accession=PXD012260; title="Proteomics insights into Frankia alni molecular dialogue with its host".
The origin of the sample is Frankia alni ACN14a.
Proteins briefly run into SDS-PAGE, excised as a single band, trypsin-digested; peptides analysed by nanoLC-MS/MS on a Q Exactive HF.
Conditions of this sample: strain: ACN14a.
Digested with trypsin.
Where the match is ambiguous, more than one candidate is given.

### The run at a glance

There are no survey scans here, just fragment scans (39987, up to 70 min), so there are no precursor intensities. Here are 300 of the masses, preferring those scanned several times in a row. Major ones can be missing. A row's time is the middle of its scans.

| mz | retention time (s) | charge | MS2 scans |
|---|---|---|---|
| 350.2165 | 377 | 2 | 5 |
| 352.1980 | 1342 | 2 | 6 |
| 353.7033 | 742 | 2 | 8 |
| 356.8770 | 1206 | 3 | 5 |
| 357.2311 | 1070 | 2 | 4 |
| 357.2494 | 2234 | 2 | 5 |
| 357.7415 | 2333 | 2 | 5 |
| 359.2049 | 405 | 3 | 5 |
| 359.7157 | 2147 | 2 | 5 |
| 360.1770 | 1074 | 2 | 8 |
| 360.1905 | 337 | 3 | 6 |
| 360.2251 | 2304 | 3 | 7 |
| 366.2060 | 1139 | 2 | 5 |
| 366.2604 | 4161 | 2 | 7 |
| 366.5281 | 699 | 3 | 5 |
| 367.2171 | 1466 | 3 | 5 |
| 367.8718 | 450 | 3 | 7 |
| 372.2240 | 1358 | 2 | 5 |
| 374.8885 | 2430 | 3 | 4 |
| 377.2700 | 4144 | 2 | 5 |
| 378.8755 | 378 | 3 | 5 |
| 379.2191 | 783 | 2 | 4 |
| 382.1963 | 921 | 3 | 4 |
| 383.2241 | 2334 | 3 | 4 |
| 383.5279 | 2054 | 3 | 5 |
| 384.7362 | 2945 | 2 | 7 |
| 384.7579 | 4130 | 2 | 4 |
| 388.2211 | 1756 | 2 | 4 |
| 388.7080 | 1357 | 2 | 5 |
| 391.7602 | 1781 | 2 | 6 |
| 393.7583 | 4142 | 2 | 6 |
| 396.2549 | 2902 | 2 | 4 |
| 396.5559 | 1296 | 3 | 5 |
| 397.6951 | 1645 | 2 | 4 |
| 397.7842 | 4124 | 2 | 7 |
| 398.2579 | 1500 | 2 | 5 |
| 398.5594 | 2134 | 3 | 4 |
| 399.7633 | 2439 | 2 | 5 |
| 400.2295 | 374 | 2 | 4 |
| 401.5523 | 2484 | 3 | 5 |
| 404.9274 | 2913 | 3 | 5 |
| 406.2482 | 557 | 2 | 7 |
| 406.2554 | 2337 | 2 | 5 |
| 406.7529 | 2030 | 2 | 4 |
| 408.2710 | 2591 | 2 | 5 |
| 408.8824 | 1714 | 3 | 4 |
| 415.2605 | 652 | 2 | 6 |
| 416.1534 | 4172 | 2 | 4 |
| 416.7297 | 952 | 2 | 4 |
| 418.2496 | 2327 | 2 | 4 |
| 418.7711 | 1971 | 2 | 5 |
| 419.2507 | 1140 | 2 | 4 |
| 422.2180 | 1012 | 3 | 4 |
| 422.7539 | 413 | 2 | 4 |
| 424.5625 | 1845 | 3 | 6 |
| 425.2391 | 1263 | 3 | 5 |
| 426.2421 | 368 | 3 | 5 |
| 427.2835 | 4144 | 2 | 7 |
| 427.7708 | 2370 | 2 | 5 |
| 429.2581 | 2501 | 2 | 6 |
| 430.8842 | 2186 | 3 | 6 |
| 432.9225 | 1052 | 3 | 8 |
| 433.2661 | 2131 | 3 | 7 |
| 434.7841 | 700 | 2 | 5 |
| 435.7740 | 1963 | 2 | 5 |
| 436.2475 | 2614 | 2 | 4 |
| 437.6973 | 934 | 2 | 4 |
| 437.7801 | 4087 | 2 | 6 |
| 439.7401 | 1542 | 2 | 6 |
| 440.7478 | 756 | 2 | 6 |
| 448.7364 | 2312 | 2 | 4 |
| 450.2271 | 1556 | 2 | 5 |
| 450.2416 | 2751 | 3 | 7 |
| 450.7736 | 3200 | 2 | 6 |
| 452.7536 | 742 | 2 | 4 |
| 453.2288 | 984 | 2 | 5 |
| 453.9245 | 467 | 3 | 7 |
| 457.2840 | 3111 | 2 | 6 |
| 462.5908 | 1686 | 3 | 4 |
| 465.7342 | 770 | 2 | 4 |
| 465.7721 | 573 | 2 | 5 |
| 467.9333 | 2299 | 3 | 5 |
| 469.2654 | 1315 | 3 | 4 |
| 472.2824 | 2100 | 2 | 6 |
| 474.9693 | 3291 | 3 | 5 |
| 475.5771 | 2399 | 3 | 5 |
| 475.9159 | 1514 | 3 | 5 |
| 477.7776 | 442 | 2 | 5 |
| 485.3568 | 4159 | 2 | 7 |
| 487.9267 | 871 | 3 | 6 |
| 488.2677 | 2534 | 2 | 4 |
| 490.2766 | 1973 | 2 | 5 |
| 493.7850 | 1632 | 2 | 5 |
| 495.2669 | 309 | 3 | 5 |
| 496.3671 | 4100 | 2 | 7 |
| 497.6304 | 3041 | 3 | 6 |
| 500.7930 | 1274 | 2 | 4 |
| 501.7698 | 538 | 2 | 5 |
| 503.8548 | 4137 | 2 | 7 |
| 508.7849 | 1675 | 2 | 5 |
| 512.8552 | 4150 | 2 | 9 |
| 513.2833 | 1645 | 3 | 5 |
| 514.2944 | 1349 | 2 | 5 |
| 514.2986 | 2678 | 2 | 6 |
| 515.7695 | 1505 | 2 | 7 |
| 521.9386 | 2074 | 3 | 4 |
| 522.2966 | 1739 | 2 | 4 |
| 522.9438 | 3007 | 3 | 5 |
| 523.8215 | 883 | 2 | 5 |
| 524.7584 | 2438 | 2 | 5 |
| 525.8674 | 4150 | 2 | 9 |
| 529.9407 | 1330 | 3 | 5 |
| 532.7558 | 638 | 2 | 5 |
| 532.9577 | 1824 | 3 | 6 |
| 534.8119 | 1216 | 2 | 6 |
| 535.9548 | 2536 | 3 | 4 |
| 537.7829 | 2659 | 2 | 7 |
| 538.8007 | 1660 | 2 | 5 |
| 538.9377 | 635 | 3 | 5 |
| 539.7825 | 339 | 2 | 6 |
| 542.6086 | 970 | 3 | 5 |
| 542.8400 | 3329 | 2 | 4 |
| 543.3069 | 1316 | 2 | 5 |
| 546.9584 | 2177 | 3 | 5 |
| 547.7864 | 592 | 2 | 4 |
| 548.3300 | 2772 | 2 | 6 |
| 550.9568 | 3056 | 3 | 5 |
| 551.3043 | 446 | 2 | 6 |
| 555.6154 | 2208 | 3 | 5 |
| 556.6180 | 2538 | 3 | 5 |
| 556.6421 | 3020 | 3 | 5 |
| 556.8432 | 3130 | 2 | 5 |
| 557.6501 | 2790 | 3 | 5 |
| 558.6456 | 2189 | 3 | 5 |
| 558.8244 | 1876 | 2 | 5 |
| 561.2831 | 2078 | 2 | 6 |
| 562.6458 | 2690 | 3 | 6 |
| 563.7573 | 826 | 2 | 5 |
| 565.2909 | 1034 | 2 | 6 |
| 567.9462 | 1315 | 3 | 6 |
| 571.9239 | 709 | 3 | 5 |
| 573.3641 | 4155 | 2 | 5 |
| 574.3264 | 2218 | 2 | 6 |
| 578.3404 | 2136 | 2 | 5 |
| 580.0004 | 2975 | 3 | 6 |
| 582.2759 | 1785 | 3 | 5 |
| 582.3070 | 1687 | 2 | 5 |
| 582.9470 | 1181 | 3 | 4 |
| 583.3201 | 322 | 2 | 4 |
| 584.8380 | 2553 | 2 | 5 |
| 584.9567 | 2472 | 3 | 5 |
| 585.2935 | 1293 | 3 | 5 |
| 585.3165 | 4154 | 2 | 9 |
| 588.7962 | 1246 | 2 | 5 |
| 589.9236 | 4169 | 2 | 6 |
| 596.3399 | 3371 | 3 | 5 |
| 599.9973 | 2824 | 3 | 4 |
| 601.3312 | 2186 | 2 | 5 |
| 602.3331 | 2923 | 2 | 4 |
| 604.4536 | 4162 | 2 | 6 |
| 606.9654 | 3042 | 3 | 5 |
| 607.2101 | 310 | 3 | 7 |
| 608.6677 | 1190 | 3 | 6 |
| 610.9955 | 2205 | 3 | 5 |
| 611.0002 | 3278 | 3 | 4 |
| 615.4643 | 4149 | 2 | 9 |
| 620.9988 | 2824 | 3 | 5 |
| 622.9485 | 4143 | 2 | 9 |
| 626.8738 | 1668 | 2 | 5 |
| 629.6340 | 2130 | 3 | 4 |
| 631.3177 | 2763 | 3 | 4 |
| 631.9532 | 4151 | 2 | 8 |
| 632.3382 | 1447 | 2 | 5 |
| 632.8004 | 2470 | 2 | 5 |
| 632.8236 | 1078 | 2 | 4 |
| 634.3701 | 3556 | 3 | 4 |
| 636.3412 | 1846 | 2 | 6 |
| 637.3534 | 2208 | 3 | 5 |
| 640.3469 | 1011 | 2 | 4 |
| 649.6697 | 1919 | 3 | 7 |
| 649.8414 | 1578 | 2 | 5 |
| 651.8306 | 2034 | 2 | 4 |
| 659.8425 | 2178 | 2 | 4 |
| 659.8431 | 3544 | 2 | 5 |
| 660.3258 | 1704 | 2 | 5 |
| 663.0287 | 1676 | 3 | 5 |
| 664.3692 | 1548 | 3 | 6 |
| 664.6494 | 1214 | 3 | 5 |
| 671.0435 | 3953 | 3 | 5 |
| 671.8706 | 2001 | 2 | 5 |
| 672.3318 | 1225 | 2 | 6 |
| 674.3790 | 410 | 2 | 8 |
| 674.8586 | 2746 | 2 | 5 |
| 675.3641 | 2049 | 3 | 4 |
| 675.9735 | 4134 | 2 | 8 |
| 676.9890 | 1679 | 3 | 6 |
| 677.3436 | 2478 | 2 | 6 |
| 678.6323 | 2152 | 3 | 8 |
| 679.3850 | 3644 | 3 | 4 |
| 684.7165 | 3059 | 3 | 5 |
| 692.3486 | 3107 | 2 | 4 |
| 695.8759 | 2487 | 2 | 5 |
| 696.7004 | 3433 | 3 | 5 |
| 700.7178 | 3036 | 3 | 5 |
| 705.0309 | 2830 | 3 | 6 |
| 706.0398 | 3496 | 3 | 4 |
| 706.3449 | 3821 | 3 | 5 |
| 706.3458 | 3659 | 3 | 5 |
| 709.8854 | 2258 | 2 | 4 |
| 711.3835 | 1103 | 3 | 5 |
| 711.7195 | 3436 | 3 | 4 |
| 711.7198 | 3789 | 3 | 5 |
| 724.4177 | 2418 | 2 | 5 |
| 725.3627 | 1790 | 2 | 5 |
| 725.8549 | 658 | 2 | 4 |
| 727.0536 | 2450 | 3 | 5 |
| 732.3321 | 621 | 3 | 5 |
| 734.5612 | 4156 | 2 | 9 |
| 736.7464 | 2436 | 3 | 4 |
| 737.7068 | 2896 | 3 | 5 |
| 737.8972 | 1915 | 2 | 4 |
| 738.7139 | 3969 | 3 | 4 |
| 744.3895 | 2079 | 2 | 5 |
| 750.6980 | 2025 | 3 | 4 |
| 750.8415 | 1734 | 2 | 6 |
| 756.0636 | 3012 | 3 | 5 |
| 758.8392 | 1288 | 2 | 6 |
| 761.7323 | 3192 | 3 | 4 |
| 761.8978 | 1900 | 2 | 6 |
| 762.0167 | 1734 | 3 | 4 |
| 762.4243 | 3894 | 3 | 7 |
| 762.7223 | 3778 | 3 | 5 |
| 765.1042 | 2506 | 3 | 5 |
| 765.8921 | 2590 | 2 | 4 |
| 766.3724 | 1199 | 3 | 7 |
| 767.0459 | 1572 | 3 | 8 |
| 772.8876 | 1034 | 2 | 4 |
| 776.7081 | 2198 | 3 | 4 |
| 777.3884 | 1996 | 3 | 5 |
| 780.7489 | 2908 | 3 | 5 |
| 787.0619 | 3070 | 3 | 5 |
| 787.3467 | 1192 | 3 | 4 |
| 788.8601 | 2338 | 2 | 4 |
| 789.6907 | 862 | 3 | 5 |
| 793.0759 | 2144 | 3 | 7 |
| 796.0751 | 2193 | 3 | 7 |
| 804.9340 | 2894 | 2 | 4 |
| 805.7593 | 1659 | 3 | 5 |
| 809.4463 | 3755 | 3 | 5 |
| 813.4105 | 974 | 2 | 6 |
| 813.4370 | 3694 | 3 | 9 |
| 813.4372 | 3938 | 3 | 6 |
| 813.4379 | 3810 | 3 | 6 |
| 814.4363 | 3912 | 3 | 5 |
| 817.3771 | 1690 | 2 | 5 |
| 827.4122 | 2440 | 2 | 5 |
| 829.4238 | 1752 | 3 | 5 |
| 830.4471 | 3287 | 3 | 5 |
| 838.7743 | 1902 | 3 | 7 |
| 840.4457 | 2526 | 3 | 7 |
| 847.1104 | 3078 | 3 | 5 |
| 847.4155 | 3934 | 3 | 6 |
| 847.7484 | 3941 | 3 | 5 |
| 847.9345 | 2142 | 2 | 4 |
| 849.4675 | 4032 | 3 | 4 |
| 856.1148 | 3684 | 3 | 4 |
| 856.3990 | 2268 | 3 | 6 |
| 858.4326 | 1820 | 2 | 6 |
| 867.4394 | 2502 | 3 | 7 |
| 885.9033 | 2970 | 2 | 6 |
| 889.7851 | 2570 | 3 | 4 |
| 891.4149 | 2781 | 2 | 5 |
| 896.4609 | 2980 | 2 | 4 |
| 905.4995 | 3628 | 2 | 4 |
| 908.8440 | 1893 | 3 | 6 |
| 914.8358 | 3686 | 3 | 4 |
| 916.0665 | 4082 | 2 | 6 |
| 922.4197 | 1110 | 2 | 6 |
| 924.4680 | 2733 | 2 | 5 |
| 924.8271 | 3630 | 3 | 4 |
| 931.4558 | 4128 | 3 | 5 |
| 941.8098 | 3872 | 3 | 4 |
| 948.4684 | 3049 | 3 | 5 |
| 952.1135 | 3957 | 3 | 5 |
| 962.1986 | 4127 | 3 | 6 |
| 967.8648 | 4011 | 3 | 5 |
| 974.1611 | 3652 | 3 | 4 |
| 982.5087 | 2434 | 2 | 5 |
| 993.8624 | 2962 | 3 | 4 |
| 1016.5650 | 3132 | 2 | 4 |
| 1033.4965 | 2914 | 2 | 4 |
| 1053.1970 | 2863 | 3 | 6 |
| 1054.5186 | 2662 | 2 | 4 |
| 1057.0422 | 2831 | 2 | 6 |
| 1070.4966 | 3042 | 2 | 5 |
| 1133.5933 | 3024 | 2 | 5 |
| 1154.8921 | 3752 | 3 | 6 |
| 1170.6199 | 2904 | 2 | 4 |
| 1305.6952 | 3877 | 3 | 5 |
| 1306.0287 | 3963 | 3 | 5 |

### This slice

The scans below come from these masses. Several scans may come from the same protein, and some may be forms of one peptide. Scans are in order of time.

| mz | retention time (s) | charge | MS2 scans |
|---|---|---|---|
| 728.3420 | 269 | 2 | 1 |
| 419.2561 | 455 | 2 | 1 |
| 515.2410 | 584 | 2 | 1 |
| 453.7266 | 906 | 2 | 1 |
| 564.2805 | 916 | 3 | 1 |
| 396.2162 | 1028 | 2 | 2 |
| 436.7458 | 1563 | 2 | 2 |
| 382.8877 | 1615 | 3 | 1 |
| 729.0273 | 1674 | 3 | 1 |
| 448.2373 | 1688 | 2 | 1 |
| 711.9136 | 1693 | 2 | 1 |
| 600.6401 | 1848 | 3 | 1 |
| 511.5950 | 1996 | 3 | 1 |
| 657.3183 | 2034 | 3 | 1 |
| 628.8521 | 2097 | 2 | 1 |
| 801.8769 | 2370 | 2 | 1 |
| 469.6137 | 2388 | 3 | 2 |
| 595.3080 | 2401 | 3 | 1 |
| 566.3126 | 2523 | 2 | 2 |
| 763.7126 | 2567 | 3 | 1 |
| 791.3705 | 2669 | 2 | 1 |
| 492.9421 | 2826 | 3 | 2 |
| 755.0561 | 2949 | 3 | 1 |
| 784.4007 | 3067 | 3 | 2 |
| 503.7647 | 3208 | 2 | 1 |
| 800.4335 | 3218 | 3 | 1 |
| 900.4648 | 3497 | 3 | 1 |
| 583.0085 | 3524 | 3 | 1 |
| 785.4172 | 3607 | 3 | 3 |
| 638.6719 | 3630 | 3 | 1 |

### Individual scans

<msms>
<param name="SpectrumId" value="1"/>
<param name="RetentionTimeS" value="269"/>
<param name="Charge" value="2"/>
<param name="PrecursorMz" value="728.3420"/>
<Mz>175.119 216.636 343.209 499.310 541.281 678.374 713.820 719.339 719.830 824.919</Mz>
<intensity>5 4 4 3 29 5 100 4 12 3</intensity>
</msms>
Matches:
* MQDSTAGHERPAR [high]
From: Methylenetetrahydrofolate reductase (FRAAL3686, Q0RJI3)
Explained peaks: 175.119 (y1); 343.209 (y3); 499.310 (y4); 541.281 (y10^2); 719.339 (parent-H2O^2); 719.830 (parent-NH3^2)

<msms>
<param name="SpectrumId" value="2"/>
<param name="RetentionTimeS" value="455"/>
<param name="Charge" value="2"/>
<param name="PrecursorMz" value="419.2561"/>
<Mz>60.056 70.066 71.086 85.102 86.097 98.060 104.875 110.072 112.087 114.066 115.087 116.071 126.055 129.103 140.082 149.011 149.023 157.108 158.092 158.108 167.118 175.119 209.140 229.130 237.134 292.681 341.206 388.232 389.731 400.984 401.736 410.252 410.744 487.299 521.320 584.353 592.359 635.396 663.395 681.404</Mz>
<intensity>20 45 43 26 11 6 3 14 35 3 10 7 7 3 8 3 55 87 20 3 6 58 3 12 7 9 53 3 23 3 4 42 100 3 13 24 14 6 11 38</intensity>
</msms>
Matches:
* RPPVAAAR [very high]
From: 2-methylcitrate dehydratase 2 (prpD, Q0RFS8)
Explained peaks: 70.066 (immonium P); 112.087 (immonium R-NH3); 157.108 (y1-H2O); 158.092 (y1-NH3); 175.119 (y1); 229.130 (y2-NH3); 237.134 (b2-NH3); 292.681 (y6^2); 341.206 (y7^2); 388.232 (y4); 410.252 (parent-H2O^2); 410.744 (parent-NH3^2); 487.299 (y5); 521.320 (b5); 584.353 (y6); 592.359 (b6); 635.396 (a7); 663.395 (b7); 681.404 (y7)

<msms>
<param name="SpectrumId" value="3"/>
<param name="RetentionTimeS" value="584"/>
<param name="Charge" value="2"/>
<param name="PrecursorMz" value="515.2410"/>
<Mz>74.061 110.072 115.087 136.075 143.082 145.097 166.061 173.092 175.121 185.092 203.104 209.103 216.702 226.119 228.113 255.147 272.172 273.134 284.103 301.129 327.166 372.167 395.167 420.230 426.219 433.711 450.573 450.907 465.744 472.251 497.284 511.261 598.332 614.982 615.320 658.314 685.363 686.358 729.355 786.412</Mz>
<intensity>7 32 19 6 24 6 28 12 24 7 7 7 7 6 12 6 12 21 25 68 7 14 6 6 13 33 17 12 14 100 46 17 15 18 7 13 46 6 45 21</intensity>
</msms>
Matches:
* YHAADPAER [very high]
From: 2-methylcitrate dehydratase 2 (prpD, Q0RFS8)
Explained peaks: 110.072 (immonium H); 115.087 (int(AA-CO)); 136.075 (immonium Y); 143.082 (int(AA)); 175.121 (y1); 209.103 (int(HA)); 228.113 (y4-NH3^2); 273.134 (a2); 301.129 (b2); 372.167 (b3); 395.167 (int(HAAD)); 433.711 (y8^2); 472.251 (y4); 658.314 (y6); 729.355 (y7)

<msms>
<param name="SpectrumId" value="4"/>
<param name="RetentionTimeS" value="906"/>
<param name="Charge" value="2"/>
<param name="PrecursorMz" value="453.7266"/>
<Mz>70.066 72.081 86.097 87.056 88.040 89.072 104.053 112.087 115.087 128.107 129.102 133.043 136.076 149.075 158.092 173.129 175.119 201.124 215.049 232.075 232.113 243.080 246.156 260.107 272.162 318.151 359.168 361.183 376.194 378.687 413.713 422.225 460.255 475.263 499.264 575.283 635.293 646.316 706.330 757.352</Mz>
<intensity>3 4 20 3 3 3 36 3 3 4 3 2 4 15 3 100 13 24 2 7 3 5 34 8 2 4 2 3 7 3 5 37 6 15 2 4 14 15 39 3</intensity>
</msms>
Matches:
* SIAC(cam)VNSR [very high]
From: Methylenetetrahydrofolate reductase (FRAAL3686, Q0RJI3)
Explained peaks: 72.081 (immonium V); 86.097 (immonium L/I); 87.056 (immonium N); 112.087 (immonium R-NH3); 133.043 (immonium C(cam)); 158.092 (y1-NH3); 173.129 (a2); 175.119 (y1); 201.124 (b2); 232.075 (int(AC(cam))); 272.162 (b3); 318.151 (y5^2); 359.168 (y3-NH3); 376.194 (y3); 475.263 (y4); 635.293 (y5); 706.330 (y6)
Likely co-fragmented peptide: MQADVDAR (2+), giving 246.156 (y2); 260.107 (b2); 361.183 (y3); 460.255 (y4); 575.283 (y5); 646.316 (y6)

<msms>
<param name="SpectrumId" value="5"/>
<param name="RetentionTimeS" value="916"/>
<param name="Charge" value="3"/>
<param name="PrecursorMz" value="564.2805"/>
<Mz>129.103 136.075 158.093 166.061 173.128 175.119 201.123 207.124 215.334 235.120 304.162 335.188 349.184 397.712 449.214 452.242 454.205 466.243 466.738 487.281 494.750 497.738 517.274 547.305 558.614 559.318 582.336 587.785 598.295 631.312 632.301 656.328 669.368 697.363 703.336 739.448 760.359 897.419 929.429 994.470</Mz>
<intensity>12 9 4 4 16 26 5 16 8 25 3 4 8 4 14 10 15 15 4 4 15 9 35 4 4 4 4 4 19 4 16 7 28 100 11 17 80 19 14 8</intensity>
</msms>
Matches:
* DASRPAVPHGADSPSAR [very high]
From: Integral membrane protein putative ribonuclease domain (FRAAL1172, Q0RRI5)
Explained peaks: 158.093 (y1-NH3); 175.119 (y1); 207.124 (int(PH-CO)); 235.120 (int(PH)); 349.184 (b7^2); 397.712 (b8^2); 449.214 (y9^2); 466.243 (b9^2); 494.750 (b10^2); 497.738 (y10^2); 517.274 (y5); 587.785 (b12^2); 598.295 (b6); 632.301 (y6); 669.368 (a7); 697.363 (b7); 703.336 (y7); 760.359 (y8); 897.419 (y9); 994.470 (y10)

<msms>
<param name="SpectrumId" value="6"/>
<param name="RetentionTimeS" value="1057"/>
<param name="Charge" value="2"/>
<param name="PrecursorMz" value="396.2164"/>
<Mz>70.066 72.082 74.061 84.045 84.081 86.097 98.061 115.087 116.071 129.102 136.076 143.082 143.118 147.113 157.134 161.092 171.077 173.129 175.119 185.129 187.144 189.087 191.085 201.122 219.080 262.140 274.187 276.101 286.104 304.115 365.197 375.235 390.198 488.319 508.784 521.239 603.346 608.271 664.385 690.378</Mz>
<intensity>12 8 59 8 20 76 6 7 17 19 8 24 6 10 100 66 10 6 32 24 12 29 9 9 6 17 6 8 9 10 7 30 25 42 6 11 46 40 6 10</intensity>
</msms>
Matches:
* TSDLTVR [very high]
From: Methylenetetrahydrofolate reductase (FRAAL3686, Q0RJI3)
Explained peaks: 72.082 (immonium V); 74.061 (a1); 86.097 (immonium L/I); 161.092 (a2); 171.077 (b2-H2O); 173.129 (int(TV-CO)); 175.119 (y1); 189.087 (b2); 201.122 (int(TV)); 274.187 (y2); 286.104 (b3-H2O); 304.115 (b3); 375.235 (y3); 488.319 (y4); 603.346 (y5); 690.378 (y6)

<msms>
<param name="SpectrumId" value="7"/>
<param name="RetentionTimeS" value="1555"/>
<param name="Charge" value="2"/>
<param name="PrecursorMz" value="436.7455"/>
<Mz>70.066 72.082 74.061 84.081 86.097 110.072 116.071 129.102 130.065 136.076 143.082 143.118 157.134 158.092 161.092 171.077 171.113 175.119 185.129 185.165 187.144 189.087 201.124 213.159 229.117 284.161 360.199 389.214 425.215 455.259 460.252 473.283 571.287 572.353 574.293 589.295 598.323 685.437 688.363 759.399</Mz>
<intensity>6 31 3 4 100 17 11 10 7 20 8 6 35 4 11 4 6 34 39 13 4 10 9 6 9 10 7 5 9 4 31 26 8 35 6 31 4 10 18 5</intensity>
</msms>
Matches:
* LAVEAVDR [very high]
From: 2-methylcitrate dehydratase 2 (prpD, Q0RFS8)
Explained peaks: 72.082 (immonium V); 86.097 (immonium L/I); 143.118 (int(AV-CO)); 157.134 (a2); 158.092 (y1-NH3); 171.113 (int(AV)); 175.119 (y1); 185.129 (b2); 201.124 (int(VE-CO)); 229.117 (int(VE)); 389.214 (y3); 460.252 (y4); 571.287 (y5-H2O); 589.295 (y5); 688.363 (y6); 759.399 (y7)

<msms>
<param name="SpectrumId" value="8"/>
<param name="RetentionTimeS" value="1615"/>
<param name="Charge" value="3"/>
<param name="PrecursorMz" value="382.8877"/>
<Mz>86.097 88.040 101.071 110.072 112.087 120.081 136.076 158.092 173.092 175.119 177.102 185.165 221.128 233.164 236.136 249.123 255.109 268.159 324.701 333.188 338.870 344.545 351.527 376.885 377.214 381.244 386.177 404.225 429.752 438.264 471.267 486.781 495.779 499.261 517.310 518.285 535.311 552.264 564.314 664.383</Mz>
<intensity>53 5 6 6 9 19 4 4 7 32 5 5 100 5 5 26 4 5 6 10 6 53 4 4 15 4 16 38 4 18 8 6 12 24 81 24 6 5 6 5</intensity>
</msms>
Matches:
* DRNLLGFRR [very high]
From: Methylenetetrahydrofolate reductase (FRAAL3686, Q0RJI3)
Explained peaks: 86.097 (immonium L/I); 88.040 (a1); 112.087 (immonium R-NH3); 120.081 (immonium F); 158.092 (y1-NH3); 175.119 (y1); 255.109 (b2-NH3); 268.159 (y4^2); 324.701 (y5^2); 344.545 (y8^3); 376.885 (parent-H2O^3); 377.214 (parent-NH3^3); 381.244 (y6^2); 386.177 (b3); 429.752 (y7-NH3^2); 438.264 (y7^2); 471.267 (a4); 499.261 (b4); 518.285 (y4-NH3); 535.311 (y4)

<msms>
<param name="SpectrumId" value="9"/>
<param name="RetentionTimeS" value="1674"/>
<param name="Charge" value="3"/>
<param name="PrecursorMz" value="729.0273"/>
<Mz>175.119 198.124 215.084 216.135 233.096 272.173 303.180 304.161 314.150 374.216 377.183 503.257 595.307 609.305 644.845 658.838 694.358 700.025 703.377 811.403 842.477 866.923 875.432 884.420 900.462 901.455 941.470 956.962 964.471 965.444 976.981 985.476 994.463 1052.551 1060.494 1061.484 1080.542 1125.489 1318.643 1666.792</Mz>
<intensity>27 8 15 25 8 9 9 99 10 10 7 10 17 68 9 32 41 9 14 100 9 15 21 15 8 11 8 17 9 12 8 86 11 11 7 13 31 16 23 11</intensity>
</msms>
Matches:
* SKGYQPTTATRPFPYADER [high]
From: Acetyltransferase (FRAAL4289, Q0RHU2)
Explained peaks: 175.119 (y1); 198.124 (b2-H2O); 216.135 (b2); 304.161 (y2); 811.403 (y14^2); 866.923 (y15-NH3^2); 875.432 (y15^2); 941.470 (b17^2); 956.962 (y16^2); 985.476 (y17^2); 994.463 (y8)

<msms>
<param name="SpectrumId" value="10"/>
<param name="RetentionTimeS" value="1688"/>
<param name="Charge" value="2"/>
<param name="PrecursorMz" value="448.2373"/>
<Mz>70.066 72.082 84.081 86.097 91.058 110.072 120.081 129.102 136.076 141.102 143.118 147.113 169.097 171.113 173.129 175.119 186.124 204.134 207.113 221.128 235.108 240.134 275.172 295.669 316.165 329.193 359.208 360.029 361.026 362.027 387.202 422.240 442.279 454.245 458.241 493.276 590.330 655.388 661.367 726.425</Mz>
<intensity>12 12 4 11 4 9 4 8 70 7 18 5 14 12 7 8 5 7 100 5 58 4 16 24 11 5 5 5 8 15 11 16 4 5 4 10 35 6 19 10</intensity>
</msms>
Matches:
* AYAPAFAGK [very high]
From: 2-methylcitrate dehydratase 2 (prpD, Q0RFS8)
Explained peaks: 70.066 (immonium P); 84.081 (immonium K-NH3); 120.081 (immonium F); 129.102 (y1-H2O); 136.076 (immonium Y); 141.102 (int(AP-CO)); 147.113 (y1); 169.097 (int(AP)); 186.124 (y2-H2O); 204.134 (y2); 207.113 (a2); 235.108 (b2); 240.134 (int(APA)); 275.172 (y3); 295.669 (y6^2); 316.165 (int(PAF)); 387.202 (int(APAF)); 422.240 (y4); 493.276 (y5); 590.330 (y6); 661.367 (y7)

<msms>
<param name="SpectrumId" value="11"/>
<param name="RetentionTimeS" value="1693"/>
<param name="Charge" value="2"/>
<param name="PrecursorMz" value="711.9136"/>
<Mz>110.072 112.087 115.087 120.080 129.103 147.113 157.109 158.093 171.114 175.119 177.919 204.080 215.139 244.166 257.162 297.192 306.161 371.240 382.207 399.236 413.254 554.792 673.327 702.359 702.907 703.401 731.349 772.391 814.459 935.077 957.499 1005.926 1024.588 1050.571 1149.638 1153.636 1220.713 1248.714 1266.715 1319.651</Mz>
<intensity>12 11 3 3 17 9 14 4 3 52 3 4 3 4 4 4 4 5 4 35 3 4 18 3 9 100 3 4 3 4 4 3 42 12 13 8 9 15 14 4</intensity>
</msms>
Matches:
* RIEPLAQGGAGVVR [very high]
From: Acetyltransferase (FRAAL4289, Q0RHU2)
Explained peaks: 112.087 (immonium R-NH3); 157.109 (y1-H2O); 158.093 (y1-NH3); 175.119 (y1); 257.162 (y2-NH3); 371.240 (a3); 382.207 (b3-NH3); 399.236 (b3); 413.254 (y4-NH3); 702.907 (parent-H2O^2); 703.401 (parent-NH3^2); 814.459 (y9); 1024.588 (y11); 1050.571 (b11); 1149.638 (b12); 1153.636 (y12); 1220.713 (a13); 1248.714 (b13); 1266.715 (y13)

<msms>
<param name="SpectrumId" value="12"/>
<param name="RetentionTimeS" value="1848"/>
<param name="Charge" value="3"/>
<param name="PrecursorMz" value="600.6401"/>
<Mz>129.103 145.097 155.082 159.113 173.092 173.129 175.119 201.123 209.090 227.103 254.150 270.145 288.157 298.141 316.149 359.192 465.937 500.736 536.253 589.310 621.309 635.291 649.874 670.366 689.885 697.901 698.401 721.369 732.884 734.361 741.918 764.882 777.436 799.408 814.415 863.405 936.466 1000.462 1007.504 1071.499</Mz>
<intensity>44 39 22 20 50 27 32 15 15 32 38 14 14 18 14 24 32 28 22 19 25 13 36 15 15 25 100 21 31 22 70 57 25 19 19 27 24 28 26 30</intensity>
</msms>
Matches:
* ATVSSIAVAHEVQAM(ox)GGR [very high]
From: Methylenetetrahydrofolate reductase (FRAAL3686, Q0RJI3)
Explained peaks: 145.097 (a2); 155.082 (b2-H2O); 173.092 (b2); 173.129 (int(TV-CO)); 175.119 (y1); 201.123 (int(TV)); 254.150 (b3-H2O); 270.145 (int(TVS-H2O)); 288.157 (int(TVS)); 359.192 (b4); 500.736 (y9^2); 536.253 (y10^2); 589.310 (y12-CH4SO^2); 621.309 (y12^2); 635.291 (y6); 670.366 (y7-CH4SO); 721.369 (y14^2); 732.884 (y15-CH4SO^2); 734.361 (y7); 764.882 (y15^2); 799.408 (y8-CH4SO); 814.415 (y16^2); 863.405 (y8); 936.466 (y9-CH4SO); 1000.462 (y9); 1007.504 (y10-CH4SO); 1071.499 (y10)

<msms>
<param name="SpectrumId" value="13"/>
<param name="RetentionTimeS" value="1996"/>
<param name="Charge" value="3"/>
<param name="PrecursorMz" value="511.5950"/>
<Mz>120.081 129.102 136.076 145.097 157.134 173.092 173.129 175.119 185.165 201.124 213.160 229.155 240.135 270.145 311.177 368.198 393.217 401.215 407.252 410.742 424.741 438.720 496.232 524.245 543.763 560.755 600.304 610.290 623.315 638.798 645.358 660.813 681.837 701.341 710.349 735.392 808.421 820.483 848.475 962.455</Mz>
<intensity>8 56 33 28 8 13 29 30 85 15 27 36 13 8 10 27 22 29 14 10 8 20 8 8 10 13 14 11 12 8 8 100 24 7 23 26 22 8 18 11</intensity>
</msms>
Matches:
* IVTVEDEEWTRR [very high]
From: 2-methylcitrate dehydratase 2 (prpD, Q0RFS8)
Explained peaks: 175.119 (y1); 185.165 (a2); 213.160 (b2); 438.720 (y6^2); 496.232 (y7^2); 560.755 (y8^2); 610.290 (y9^2); 660.813 (y10^2); 701.341 (y11-H2O^2); 710.349 (y11^2)

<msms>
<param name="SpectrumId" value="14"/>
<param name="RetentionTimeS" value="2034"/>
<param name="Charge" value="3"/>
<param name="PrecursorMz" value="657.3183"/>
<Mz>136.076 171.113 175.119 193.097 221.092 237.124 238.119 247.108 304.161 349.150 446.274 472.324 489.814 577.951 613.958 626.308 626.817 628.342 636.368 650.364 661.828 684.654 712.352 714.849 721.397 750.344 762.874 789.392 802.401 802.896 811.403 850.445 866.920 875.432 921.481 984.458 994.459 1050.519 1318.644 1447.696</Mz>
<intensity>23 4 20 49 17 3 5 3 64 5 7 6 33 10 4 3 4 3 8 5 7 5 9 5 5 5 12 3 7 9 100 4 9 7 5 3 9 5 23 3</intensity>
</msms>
Against scan 9, this peptide measures about 215.13 Da lighter. The peaks in common include that scan's y1, y2, y8, y14^2 and y15^2.
Matches:
* GYQPTTATRPFPYADER [very high]
From: Acetyltransferase (FRAAL4289, Q0RHU2)
Explained peaks: 136.076 (immonium Y); 175.119 (y1); 193.097 (a2); 221.092 (b2); 304.161 (y2); 349.150 (b3); 626.308 (y10^2); 628.342 (int(PTTATR)); 661.828 (y11^2); 712.352 (y12^2); 750.344 (y6); 762.874 (y13^2); 802.401 (y14-H2O^2); 802.896 (y14-NH3^2); 811.403 (y14^2); 866.920 (y15-NH3^2); 875.432 (y15^2); 994.459 (y8)

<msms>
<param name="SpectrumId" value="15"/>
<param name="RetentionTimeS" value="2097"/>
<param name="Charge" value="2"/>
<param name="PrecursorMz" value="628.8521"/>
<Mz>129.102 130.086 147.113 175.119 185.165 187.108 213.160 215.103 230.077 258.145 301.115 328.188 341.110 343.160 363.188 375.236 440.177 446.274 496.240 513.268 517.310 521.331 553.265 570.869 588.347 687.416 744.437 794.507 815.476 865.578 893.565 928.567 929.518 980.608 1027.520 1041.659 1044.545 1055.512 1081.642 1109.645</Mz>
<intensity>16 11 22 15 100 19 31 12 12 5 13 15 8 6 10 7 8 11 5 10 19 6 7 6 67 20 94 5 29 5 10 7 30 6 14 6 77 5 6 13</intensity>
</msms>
Matches:
* VIDNAGVAAASLR [very high]
From: 2-methylcitrate dehydratase 2 (prpD, Q0RFS8)
Explained peaks: 175.119 (y1); 185.165 (a2); 213.160 (b2); 230.077 (int(DN)); 301.115 (int(DNA)); 328.188 (b3); 343.160 (int(IDN)); 375.236 (y3); 446.274 (y4); 496.240 (b5-NH3); 513.268 (b5); 517.310 (y5); 553.265 (b6-NH3); 588.347 (y6); 687.416 (y7); 744.437 (y8); 815.476 (y9); 929.518 (y10); 1027.520 (y11-NH3); 1044.545 (y11)

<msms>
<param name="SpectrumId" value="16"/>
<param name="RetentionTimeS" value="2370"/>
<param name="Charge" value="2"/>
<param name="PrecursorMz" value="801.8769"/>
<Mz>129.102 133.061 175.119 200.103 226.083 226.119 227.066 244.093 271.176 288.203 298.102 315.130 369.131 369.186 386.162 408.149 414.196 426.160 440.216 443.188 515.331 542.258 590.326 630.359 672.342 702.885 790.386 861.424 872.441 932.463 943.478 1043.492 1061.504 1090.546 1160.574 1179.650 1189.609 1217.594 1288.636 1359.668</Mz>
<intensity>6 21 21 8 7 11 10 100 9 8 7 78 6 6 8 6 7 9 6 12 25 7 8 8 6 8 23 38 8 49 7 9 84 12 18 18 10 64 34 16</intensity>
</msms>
Matches:
* DQAAGVEAAC(cam)DQVLR [very high]
From: Methylenetetrahydrofolate reductase (FRAAL3686, Q0RJI3)
Explained peaks: 175.119 (y1); 200.103 (int(QA)); 226.083 (b2-H2O); 227.066 (b2-NH3); 244.093 (b2); 271.176 (y2-NH3); 288.203 (y2); 298.102 (b3-NH3); 315.130 (b3); 426.160 (b5-NH3); 443.188 (b5); 515.331 (y4); 542.258 (b6); 630.359 (y5); 790.386 (y6); 861.424 (y7); 932.463 (y8); 1043.492 (y9-H2O); 1061.504 (y9); 1160.574 (y10); 1217.594 (y11); 1288.636 (y12); 1359.668 (y13)

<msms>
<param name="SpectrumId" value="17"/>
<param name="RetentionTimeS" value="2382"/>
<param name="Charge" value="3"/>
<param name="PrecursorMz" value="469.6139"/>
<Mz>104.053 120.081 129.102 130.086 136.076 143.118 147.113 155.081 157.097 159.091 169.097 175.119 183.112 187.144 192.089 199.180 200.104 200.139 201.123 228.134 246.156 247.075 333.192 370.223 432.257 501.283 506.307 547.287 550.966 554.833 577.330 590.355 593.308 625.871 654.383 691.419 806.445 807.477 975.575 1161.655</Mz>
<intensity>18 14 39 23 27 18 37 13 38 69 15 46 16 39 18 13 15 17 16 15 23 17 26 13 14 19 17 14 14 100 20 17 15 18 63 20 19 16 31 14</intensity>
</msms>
Matches:
* VGAAAGLRPLPAWK [very high]
From: Methylenetetrahydrofolate reductase (FRAAL3686, Q0RJI3)
Explained peaks: 129.102 (a2); 130.086 (y1-NH3); 147.113 (y1); 157.097 (b2); 159.091 (immonium W); 169.097 (int(PA)); 200.104 (int(GAA)); 200.139 (a3); 228.134 (b3); 333.192 (y2); 501.283 (y4); 554.833 (y10^2); 590.355 (y11^2); 625.871 (y12^2); 654.383 (y13^2)

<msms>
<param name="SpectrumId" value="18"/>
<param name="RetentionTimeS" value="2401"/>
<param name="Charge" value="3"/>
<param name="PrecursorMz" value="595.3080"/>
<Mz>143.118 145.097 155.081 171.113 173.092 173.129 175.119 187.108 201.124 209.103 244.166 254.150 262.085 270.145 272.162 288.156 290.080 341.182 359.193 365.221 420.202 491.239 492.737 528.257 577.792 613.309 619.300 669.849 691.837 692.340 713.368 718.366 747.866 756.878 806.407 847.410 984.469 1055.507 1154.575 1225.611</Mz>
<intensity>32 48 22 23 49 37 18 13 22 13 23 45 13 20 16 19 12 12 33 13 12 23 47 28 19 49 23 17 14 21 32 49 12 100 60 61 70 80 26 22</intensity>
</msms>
Compared with scan 12, the neutral mass is about 16.00 Da lighter. The peaks in common include that scan's b2, b4 and y1. Moved by the same mass, divided by the ion's charge: that scan's y6 to 619.300, y7 to 718.366, y8 to 847.410, y9 to 984.469, y9^2 to 492.737.
Matches:
* ATVSSIAVAHEVQAMGGR [very high]
From: Methylenetetrahydrofolate reductase (FRAAL3686, Q0RJI3)
Explained peaks: 143.118 (int(AV-CO)); 145.097 (a2); 155.081 (b2-H2O); 171.113 (int(AV)); 173.092 (b2); 173.129 (int(TV-CO)); 175.119 (y1); 187.108 (int(VS)); 201.124 (int(TV)); 209.103 (int(AH)); 244.166 (a3); 254.150 (b3-H2O); 270.145 (int(TVS-H2O)); 272.162 (b3); 288.156 (int(TVS)); 341.182 (b4-H2O); 359.193 (b4); 420.202 (y4); 491.239 (y5); 492.737 (y9^2); 528.257 (y10^2); 577.792 (y11^2); 613.309 (y12^2); 619.300 (y6); 669.849 (y13^2); 713.368 (y14^2); 718.366 (y7); 756.878 (y15^2); 847.410 (y8); 984.469 (y9); 1055.507 (y10); 1154.575 (y11); 1225.611 (y12)

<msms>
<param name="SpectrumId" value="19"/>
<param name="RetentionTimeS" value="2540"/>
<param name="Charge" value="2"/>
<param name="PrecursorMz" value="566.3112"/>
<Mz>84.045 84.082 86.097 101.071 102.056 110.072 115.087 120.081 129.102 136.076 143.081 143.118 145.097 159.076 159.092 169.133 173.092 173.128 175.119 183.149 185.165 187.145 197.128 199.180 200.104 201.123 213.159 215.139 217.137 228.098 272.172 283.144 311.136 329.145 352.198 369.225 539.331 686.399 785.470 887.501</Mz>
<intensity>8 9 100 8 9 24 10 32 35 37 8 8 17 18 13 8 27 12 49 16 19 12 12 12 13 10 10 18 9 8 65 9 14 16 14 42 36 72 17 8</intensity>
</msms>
Matches:
* TGSTVFGLPPR [very high]
From: 2-methylcitrate dehydratase 2 (prpD, Q0RFS8)
Explained peaks: 86.097 (immonium L/I); 120.081 (immonium F); 159.076 (b2); 173.128 (int(TV-CO)); 175.119 (y1); 201.123 (int(TV)); 228.098 (b3-H2O); 272.172 (y2); 329.145 (b4-H2O); 352.198 (y3-NH3); 369.225 (y3); 539.331 (y5); 686.399 (y6); 785.470 (y7)

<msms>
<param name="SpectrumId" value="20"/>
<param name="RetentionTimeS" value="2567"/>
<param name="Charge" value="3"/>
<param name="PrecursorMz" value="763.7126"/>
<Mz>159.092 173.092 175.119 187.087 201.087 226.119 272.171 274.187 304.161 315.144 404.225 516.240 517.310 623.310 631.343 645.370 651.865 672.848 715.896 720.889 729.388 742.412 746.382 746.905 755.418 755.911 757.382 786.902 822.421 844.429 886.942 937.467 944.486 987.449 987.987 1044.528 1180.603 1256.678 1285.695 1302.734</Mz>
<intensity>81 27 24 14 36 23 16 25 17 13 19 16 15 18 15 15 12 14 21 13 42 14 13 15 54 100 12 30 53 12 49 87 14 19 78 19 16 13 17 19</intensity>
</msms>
Matches:
* AGWTTEADLVGGQRTDVEEVR [high]
From: Acetyltransferase (FRAAL4289, Q0RHU2)
Explained peaks: 159.092 (immonium W); 173.092 (int(EA-CO)); 175.119 (y1); 201.087 (int(EA)); 274.187 (y2); 315.144 (b3); 623.310 (y11^2); 631.343 (y5); 672.848 (y12^2); 729.388 (y13^2); 786.902 (y14^2); 822.421 (y15^2); 886.942 (y16^2); 937.467 (y17^2); 987.987 (y18^2)

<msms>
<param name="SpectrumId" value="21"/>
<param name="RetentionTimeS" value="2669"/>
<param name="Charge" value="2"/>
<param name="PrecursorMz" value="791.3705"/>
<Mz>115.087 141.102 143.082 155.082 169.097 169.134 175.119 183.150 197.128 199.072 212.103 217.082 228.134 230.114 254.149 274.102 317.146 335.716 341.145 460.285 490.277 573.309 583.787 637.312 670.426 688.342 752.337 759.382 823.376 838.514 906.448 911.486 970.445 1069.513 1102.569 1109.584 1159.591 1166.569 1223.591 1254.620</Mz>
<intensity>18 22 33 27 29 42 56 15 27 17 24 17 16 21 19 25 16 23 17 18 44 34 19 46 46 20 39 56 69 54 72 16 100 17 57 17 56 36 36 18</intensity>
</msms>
Matches:
* AASEGPVFADM(ox)PAFR [very high]
From: Methylenetetrahydrofolate reductase (FRAAL3686, Q0RJI3)
Explained peaks: 115.087 (a2); 141.102 (int(PA-CO)); 143.082 (b2); 155.082 (int(GP)); 169.097 (int(PA)); 169.134 (int(PV-CO)); 175.119 (y1); 197.128 (int(PV)); 199.072 (int(SE-H2O)); 212.103 (b3-H2O); 217.082 (int(SE)); 230.114 (b3); 254.149 (int(GPV)); 274.102 (int(SEG)); 341.145 (b4-H2O); 490.277 (y4); 583.787 (y10^2); 637.312 (y5); 688.342 (y6-CH4SO); 752.337 (y6); 759.382 (y7-CH4SO); 823.376 (y7); 906.448 (y8-CH4SO); 970.445 (y8); 1069.513 (y9); 1102.569 (y10-CH4SO); 1159.591 (y11-CH4SO); 1166.569 (y10); 1223.591 (y11)

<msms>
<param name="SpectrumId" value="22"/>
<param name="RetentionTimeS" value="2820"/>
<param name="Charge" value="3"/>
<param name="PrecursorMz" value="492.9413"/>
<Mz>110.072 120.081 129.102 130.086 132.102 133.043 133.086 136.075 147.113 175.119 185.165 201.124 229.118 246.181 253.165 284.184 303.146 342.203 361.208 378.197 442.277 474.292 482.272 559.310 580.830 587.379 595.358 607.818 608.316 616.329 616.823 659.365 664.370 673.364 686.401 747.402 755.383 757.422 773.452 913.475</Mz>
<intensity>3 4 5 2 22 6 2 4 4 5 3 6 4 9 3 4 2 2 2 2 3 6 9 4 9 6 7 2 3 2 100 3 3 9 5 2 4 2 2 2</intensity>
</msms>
Matches:
* YRQVATRLEDLL [high]
From: Methylenetetrahydrofolate reductase (FRAAL3686, Q0RJI3)
Explained peaks: 132.102 (y1); 136.075 (immonium Y); 201.124 (int(DL-CO)); 229.118 (int(DL)); 303.146 (b2-NH3); 342.203 (y3-H2O); 442.277 (int(ATRL)); 559.310 (b9^2); 607.818 (b10-H2O^2); 608.316 (b10-NH3^2); 616.823 (b10^2); 664.370 (b11-H2O^2); 673.364 (b11^2)

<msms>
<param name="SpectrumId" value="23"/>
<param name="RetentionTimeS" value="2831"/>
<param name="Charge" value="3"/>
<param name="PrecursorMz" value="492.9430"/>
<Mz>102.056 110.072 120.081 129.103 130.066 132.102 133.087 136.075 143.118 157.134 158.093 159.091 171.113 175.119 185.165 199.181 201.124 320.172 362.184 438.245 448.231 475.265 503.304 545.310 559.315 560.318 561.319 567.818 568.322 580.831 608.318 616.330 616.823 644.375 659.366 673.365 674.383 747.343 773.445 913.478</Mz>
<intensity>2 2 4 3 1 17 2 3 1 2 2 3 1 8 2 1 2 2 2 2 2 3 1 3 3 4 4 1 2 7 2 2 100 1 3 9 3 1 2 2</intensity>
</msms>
The same precursor as scan 22 and at about the same time. Recurring here: that scan's b9^2, b10^2, b11^2 and y1.
Matches:
* YRQVATRLEDLL [very high]
From: Methylenetetrahydrofolate reductase (FRAAL3686, Q0RJI3)
Explained peaks: 102.056 (immonium E); 132.102 (y1); 136.075 (immonium Y); 143.118 (int(VA-CO)); 171.113 (int(VA)); 320.172 (b2); 438.245 (b7^2); 448.231 (b3); 559.315 (b9^2); 616.823 (b10^2); 673.365 (b11^2)

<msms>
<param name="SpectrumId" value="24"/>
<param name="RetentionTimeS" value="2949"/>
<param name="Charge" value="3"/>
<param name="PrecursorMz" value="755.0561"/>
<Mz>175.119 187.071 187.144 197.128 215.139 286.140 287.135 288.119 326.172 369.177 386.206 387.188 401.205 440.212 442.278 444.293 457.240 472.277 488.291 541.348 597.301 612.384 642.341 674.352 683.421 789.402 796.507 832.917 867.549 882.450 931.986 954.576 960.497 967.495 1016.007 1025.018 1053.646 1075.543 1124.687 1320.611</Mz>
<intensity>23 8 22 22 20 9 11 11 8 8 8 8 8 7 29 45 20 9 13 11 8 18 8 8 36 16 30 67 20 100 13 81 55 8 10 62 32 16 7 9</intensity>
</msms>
Matches:
* LTEGVVSTEEQDRFLDVAVR [very high]
From: 2-methylcitrate dehydratase 2 (prpD, Q0RFS8)
Explained peaks: 175.119 (y1); 187.071 (int(EG)); 187.144 (a2); 197.128 (b2-H2O); 215.139 (b2); 286.140 (int(EGV)); 288.119 (int(TEG)); 326.172 (b3-H2O); 387.188 (int(TEGV)); 401.205 (b4); 444.293 (y4); 488.291 (y8^2); 674.352 (y11^2); 789.402 (y13^2); 832.917 (y14^2); 882.450 (y15^2); 931.986 (y16^2); 960.497 (y17^2); 1016.007 (y18-H2O^2); 1025.018 (y18^2); 1075.543 (y19^2)
Likely co-fragmented peptide: AVTNAVSAIAAVPAVR (2+), giving 386.206 (b4); 442.278 (y4); 457.240 (b5); 541.348 (y5); 612.384 (y6); 683.421 (y7); 796.507 (y8); 867.549 (y9); 954.576 (y10); 1053.646 (y11); 1124.687 (y12)

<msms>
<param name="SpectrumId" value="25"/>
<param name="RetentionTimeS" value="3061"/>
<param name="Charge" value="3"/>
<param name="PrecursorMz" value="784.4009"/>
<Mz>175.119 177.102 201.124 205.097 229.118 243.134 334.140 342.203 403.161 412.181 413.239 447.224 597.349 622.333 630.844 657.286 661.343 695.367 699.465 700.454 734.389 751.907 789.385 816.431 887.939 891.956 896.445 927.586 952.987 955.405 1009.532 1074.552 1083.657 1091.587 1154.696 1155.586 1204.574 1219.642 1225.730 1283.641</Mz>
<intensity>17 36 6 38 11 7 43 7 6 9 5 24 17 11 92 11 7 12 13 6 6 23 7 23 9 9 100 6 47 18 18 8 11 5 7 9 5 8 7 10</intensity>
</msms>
Matches:
* GFELIC(cam)EIEPPTRPDLTHAR [very high]
From: Methylenetetrahydrofolate reductase (FRAAL3686, Q0RJI3)
Explained peaks: 175.119 (y1); 177.102 (a2); 201.124 (int(DL-CO)); 205.097 (b2); 229.118 (int(DL)); 243.134 (int(EL)); 334.140 (b3); 447.224 (b4); 597.349 (y5); 622.333 (y11-NH3^2); 630.844 (y11^2); 695.367 (y12^2); 751.907 (y13^2); 816.431 (y14^2); 887.939 (y15-NH3^2); 896.445 (y15^2); 952.987 (y16^2); 1009.532 (y17^2)

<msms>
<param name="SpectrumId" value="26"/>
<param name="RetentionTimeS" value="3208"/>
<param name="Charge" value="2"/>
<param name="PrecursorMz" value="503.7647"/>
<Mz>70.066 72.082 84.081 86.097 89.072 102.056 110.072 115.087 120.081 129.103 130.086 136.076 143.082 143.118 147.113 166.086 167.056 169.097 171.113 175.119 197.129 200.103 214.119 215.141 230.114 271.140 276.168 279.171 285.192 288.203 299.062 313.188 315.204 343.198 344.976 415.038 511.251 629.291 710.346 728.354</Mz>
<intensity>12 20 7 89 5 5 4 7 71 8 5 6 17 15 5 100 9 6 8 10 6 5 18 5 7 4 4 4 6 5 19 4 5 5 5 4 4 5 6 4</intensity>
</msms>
Matches:
* AAAVGETAGIF [very high]
From: 2-methylcitrate dehydratase 2 (prpD, Q0RFS8)
Explained peaks: 72.082 (immonium V); 86.097 (immonium L/I); 102.056 (immonium E); 115.087 (a2); 120.081 (immonium F); 143.082 (b2); 143.118 (int(AV-CO)); 166.086 (y1); 171.113 (int(AV)); 214.119 (b3); 230.114 (int(TAG)); 279.171 (y2); 285.192 (a4); 313.188 (b4); 343.198 (int(TAGI)); 710.346 (b9-H2O); 728.354 (b9)

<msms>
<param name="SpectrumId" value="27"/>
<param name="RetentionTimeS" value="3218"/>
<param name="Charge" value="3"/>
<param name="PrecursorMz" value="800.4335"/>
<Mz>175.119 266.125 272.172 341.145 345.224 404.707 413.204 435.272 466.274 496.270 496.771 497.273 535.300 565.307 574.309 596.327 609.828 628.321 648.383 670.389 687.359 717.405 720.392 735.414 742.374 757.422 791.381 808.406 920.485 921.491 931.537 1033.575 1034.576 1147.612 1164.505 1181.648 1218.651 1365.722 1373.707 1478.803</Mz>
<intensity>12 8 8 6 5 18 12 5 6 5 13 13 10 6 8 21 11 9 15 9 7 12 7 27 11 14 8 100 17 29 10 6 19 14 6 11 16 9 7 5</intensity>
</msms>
Matches:
* HQIGVLSPVTDAFLIPDNHIGR [very high]
From: Methylenetetrahydrofolate reductase (FRAAL3686, Q0RJI3)
Explained peaks: 175.119 (y1); 266.125 (b2); 345.224 (y3); 404.707 (y7^2); 413.204 (int(PVTD)); 466.274 (b9^2); 535.300 (b5); 565.307 (b11-H2O^2); 574.309 (b11^2); 596.327 (y5); 609.828 (b12^2); 648.383 (b6); 717.405 (b7-H2O); 735.414 (b7); 791.381 (y7-NH3); 808.406 (y7); 921.491 (y8); 931.537 (b9); 1034.576 (y9); 1147.612 (b11); 1181.648 (y10); 1218.651 (b12); 1365.722 (b13); 1478.803 (b14)
Likely co-fragmented peptide: INPENLYSPLDAVR (2+), giving 670.389 (y6); 757.422 (y7); 920.485 (y8); 1033.575 (y9); 1373.707 (y12)

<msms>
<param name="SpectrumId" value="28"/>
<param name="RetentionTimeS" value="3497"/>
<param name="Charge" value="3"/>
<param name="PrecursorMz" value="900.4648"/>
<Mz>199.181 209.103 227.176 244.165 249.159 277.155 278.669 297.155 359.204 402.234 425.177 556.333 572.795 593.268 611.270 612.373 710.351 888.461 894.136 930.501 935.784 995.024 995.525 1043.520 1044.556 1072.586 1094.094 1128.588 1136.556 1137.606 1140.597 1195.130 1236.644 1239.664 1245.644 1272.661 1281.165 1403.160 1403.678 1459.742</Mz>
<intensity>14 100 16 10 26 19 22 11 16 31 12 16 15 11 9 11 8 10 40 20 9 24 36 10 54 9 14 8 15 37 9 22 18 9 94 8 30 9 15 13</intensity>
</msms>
Matches:
* HATDSVVEAAAIVALVESAYRGEPSR at M+1 [high]
From: Acetyltransferase (FRAAL4289, Q0RHU2)
Explained peaks: 209.103 (b2); 359.204 (y3); 425.177 (b4); 593.268 (b6-H2O); 710.351 (b7); 894.136 (parent-H2O^3); 930.501 (y18^2); 995.024 (y19^2); 995.525 (y19^2 13C); 1044.556 (y20^2); 1094.094 (y21^2); 1137.606 (y22^2); 1195.130 (y23^2); 1236.644 (y24-H2O^2); 1245.644 (y24^2); 1272.661 (y25-NH3^2); 1281.165 (y25^2)

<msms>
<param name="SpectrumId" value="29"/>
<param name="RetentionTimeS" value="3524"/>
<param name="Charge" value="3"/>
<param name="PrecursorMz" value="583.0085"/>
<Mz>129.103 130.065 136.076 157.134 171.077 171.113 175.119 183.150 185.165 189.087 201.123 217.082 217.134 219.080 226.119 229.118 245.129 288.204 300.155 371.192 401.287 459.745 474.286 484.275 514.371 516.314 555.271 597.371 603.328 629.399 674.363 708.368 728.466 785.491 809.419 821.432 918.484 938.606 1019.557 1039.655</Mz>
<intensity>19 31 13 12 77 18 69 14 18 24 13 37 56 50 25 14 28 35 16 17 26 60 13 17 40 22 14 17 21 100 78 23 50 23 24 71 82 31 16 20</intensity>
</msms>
Matches:
* TDLAAHVTPLVDLLLR [very high]
From: TetR-family transcriptional regulator (FRAAL0357, Q0RTR5)
Explained peaks: 175.119 (y1); 189.087 (a2); 217.082 (b2); 288.204 (y2); 300.155 (int(DLA)); 371.192 (int(DLAA)); 401.287 (y3); 514.371 (y4); 629.399 (y5); 708.368 (b7); 728.466 (y6); 809.419 (b8); 938.606 (y8); 1019.557 (b10); 1039.655 (y9)

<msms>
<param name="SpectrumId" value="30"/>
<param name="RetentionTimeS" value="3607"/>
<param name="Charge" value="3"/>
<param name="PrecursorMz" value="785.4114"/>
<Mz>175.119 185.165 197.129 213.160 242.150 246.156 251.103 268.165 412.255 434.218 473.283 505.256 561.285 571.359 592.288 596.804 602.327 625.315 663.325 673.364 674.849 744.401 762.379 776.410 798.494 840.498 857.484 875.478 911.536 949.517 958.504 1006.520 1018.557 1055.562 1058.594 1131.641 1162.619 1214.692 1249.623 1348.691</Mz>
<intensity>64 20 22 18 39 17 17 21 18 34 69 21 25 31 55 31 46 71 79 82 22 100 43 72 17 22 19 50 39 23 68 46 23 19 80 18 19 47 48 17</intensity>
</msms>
Matches:
* DAHPVELPVYAGVMVLASAGMAR [high]
From: Methylenetetrahydrofolate reductase (FRAAL3686, Q0RJI3)
Explained peaks: 175.119 (y1); 185.165 (int(VL-CO)); 197.129 (int(PV)); 213.160 (int(VL)); 246.156 (y2); 434.218 (y4); 505.256 (y5); 561.285 (b10^2); 592.288 (y6); 596.804 (b11^2); 625.315 (b12^2); 663.325 (y7); 674.849 (b13^2); 762.379 (b7); 776.410 (y8); 875.478 (y9); 958.504 (b9); 1006.520 (y10); 1162.619 (y12); 1249.623 (b12); 1348.691 (b13)

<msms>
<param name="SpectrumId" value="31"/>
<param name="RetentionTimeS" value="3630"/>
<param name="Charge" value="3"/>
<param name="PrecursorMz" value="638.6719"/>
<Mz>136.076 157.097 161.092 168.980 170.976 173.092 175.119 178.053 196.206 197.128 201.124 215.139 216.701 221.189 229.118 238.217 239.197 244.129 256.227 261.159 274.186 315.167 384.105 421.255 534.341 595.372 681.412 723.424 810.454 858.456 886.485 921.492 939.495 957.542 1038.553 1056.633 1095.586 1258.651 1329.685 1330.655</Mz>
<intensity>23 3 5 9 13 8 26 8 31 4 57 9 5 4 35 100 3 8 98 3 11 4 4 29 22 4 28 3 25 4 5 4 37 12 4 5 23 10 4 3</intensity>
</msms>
Matches:
* DLLTAAAYGVEEFLFVR [very high]
From: Methylenetetrahydrofolate reductase (FRAAL3686, Q0RJI3)
Explained peaks: 136.076 (immonium Y); 157.097 (int(GV)); 173.092 (int(TA)); 175.119 (y1); 197.128 (int(LT-H2O)); 201.124 (a2); 215.139 (int(LT)); 229.118 (b2); 244.129 (int(TAA)); 261.159 (int(FL)); 274.186 (y2); 315.167 (int(TAAA)); 421.255 (y3); 534.341 (y4); 681.412 (y5); 810.454 (y6); 921.492 (y7-H2O); 939.495 (y7); 1038.553 (y8); 1095.586 (y9); 1258.651 (y10); 1329.685 (y11)

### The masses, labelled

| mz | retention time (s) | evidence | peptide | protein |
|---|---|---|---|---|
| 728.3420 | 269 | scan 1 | MQDSTAGHERPAR | Methylenetetrahydrofolate reductase (Q0RJI3) |
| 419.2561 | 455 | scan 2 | RPPVAAAR | prpD |
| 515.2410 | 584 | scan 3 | YHAADPAER | prpD |
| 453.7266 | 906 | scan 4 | SIAC(cam)VNSR | Methylenetetrahydrofolate reductase (Q0RJI3) |
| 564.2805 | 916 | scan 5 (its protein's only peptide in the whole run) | DASRPAVPHGADSPSAR | Integral membrane protein putative ribonuclease domain (Q0RRI5) (rests on one peptide) |
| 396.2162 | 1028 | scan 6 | TSDLTVR | Methylenetetrahydrofolate reductase (Q0RJI3) |
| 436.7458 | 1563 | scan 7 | LAVEAVDR | prpD |
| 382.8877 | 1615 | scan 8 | DRNLLGFRR | Methylenetetrahydrofolate reductase (Q0RJI3) |
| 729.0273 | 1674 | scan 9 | SKGYQPTTATRPFPYADER | Acetyltransferase (Q0RHU2) |
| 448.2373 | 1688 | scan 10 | AYAPAFAGK | prpD |
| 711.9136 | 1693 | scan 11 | RIEPLAQGGAGVVR | Acetyltransferase (Q0RHU2) |
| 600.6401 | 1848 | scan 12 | ATVSSIAVAHEVQAM(ox)GGR | Methylenetetrahydrofolate reductase (Q0RJI3) |
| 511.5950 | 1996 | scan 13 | IVTVEDEEWTRR | prpD |
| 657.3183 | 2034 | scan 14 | GYQPTTATRPFPYADER | Acetyltransferase (Q0RHU2) |
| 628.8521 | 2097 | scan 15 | VIDNAGVAAASLR | prpD |
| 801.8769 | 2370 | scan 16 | DQAAGVEAAC(cam)DQVLR | Methylenetetrahydrofolate reductase (Q0RJI3) |
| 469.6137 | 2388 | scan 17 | VGAAAGLRPLPAWK | Methylenetetrahydrofolate reductase (Q0RJI3) |
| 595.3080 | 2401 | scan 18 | ATVSSIAVAHEVQAMGGR | Methylenetetrahydrofolate reductase (Q0RJI3) |
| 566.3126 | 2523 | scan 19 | TGSTVFGLPPR | prpD |
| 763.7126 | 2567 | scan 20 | AGWTTEADLVGGQRTDVEEVR | Acetyltransferase (Q0RHU2) |
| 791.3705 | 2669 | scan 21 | AASEGPVFADM(ox)PAFR | Methylenetetrahydrofolate reductase (Q0RJI3) |
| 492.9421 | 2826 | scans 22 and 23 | YRQVATRLEDLL | Methylenetetrahydrofolate reductase (Q0RJI3) |
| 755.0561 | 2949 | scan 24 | LTEGVVSTEEQDRFLDVAVR | prpD |
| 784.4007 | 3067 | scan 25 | GFELIC(cam)EIEPPTRPDLTHAR | Methylenetetrahydrofolate reductase (Q0RJI3) |
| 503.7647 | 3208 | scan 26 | AAAVGETAGIF | prpD |
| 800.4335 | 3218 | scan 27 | HQIGVLSPVTDAFLIPDNHIGR | Methylenetetrahydrofolate reductase (Q0RJI3) |
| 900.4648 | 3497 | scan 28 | HATDSVVEAAAIVALVESAYRGEPSR at M+1 | Acetyltransferase (Q0RHU2) |
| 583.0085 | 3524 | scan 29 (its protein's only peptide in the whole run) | TDLAAHVTPLVDLLLR | TetR-family transcriptional regulator (Q0RTR5) (rests on one peptide) |
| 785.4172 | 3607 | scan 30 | DAHPVELPVYAGVMVLASAGMAR | Methylenetetrahydrofolate reductase (Q0RJI3) |
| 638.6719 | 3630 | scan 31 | DLLTAAAYGVEEFLFVR | Methylenetetrahydrofolate reductase (Q0RJI3) |

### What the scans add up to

- Scans 1, 4, 6, 8, 12, 16, 17, 18, 21, 22, 23, 25, 27, 30 and 31: 13 peptides of Methylenetetrahydrofolate reductase (FRAAL3686, Q0RJI3). These scans cover residues 17-123, 133-139, 147-175, 197-219, 241-255 and 273-284 of its 284 residues.
- Scans 2, 3, 7, 10, 13, 15, 19, 24 and 26: 9 peptides of 2-methylcitrate dehydratase 2 (prpD, Q0RFS8). These scans cover residues 33-53, 66-76, 207-223, 375-395, 440-459 and 478-488 of its 488 residues.
- Scans 9, 11, 14, 20 and 28: 5 peptides of Acetyltransferase (FRAAL4289, Q0RHU2). These scans cover residues 5-51, 80-93 and 172-190 of its 209 residues.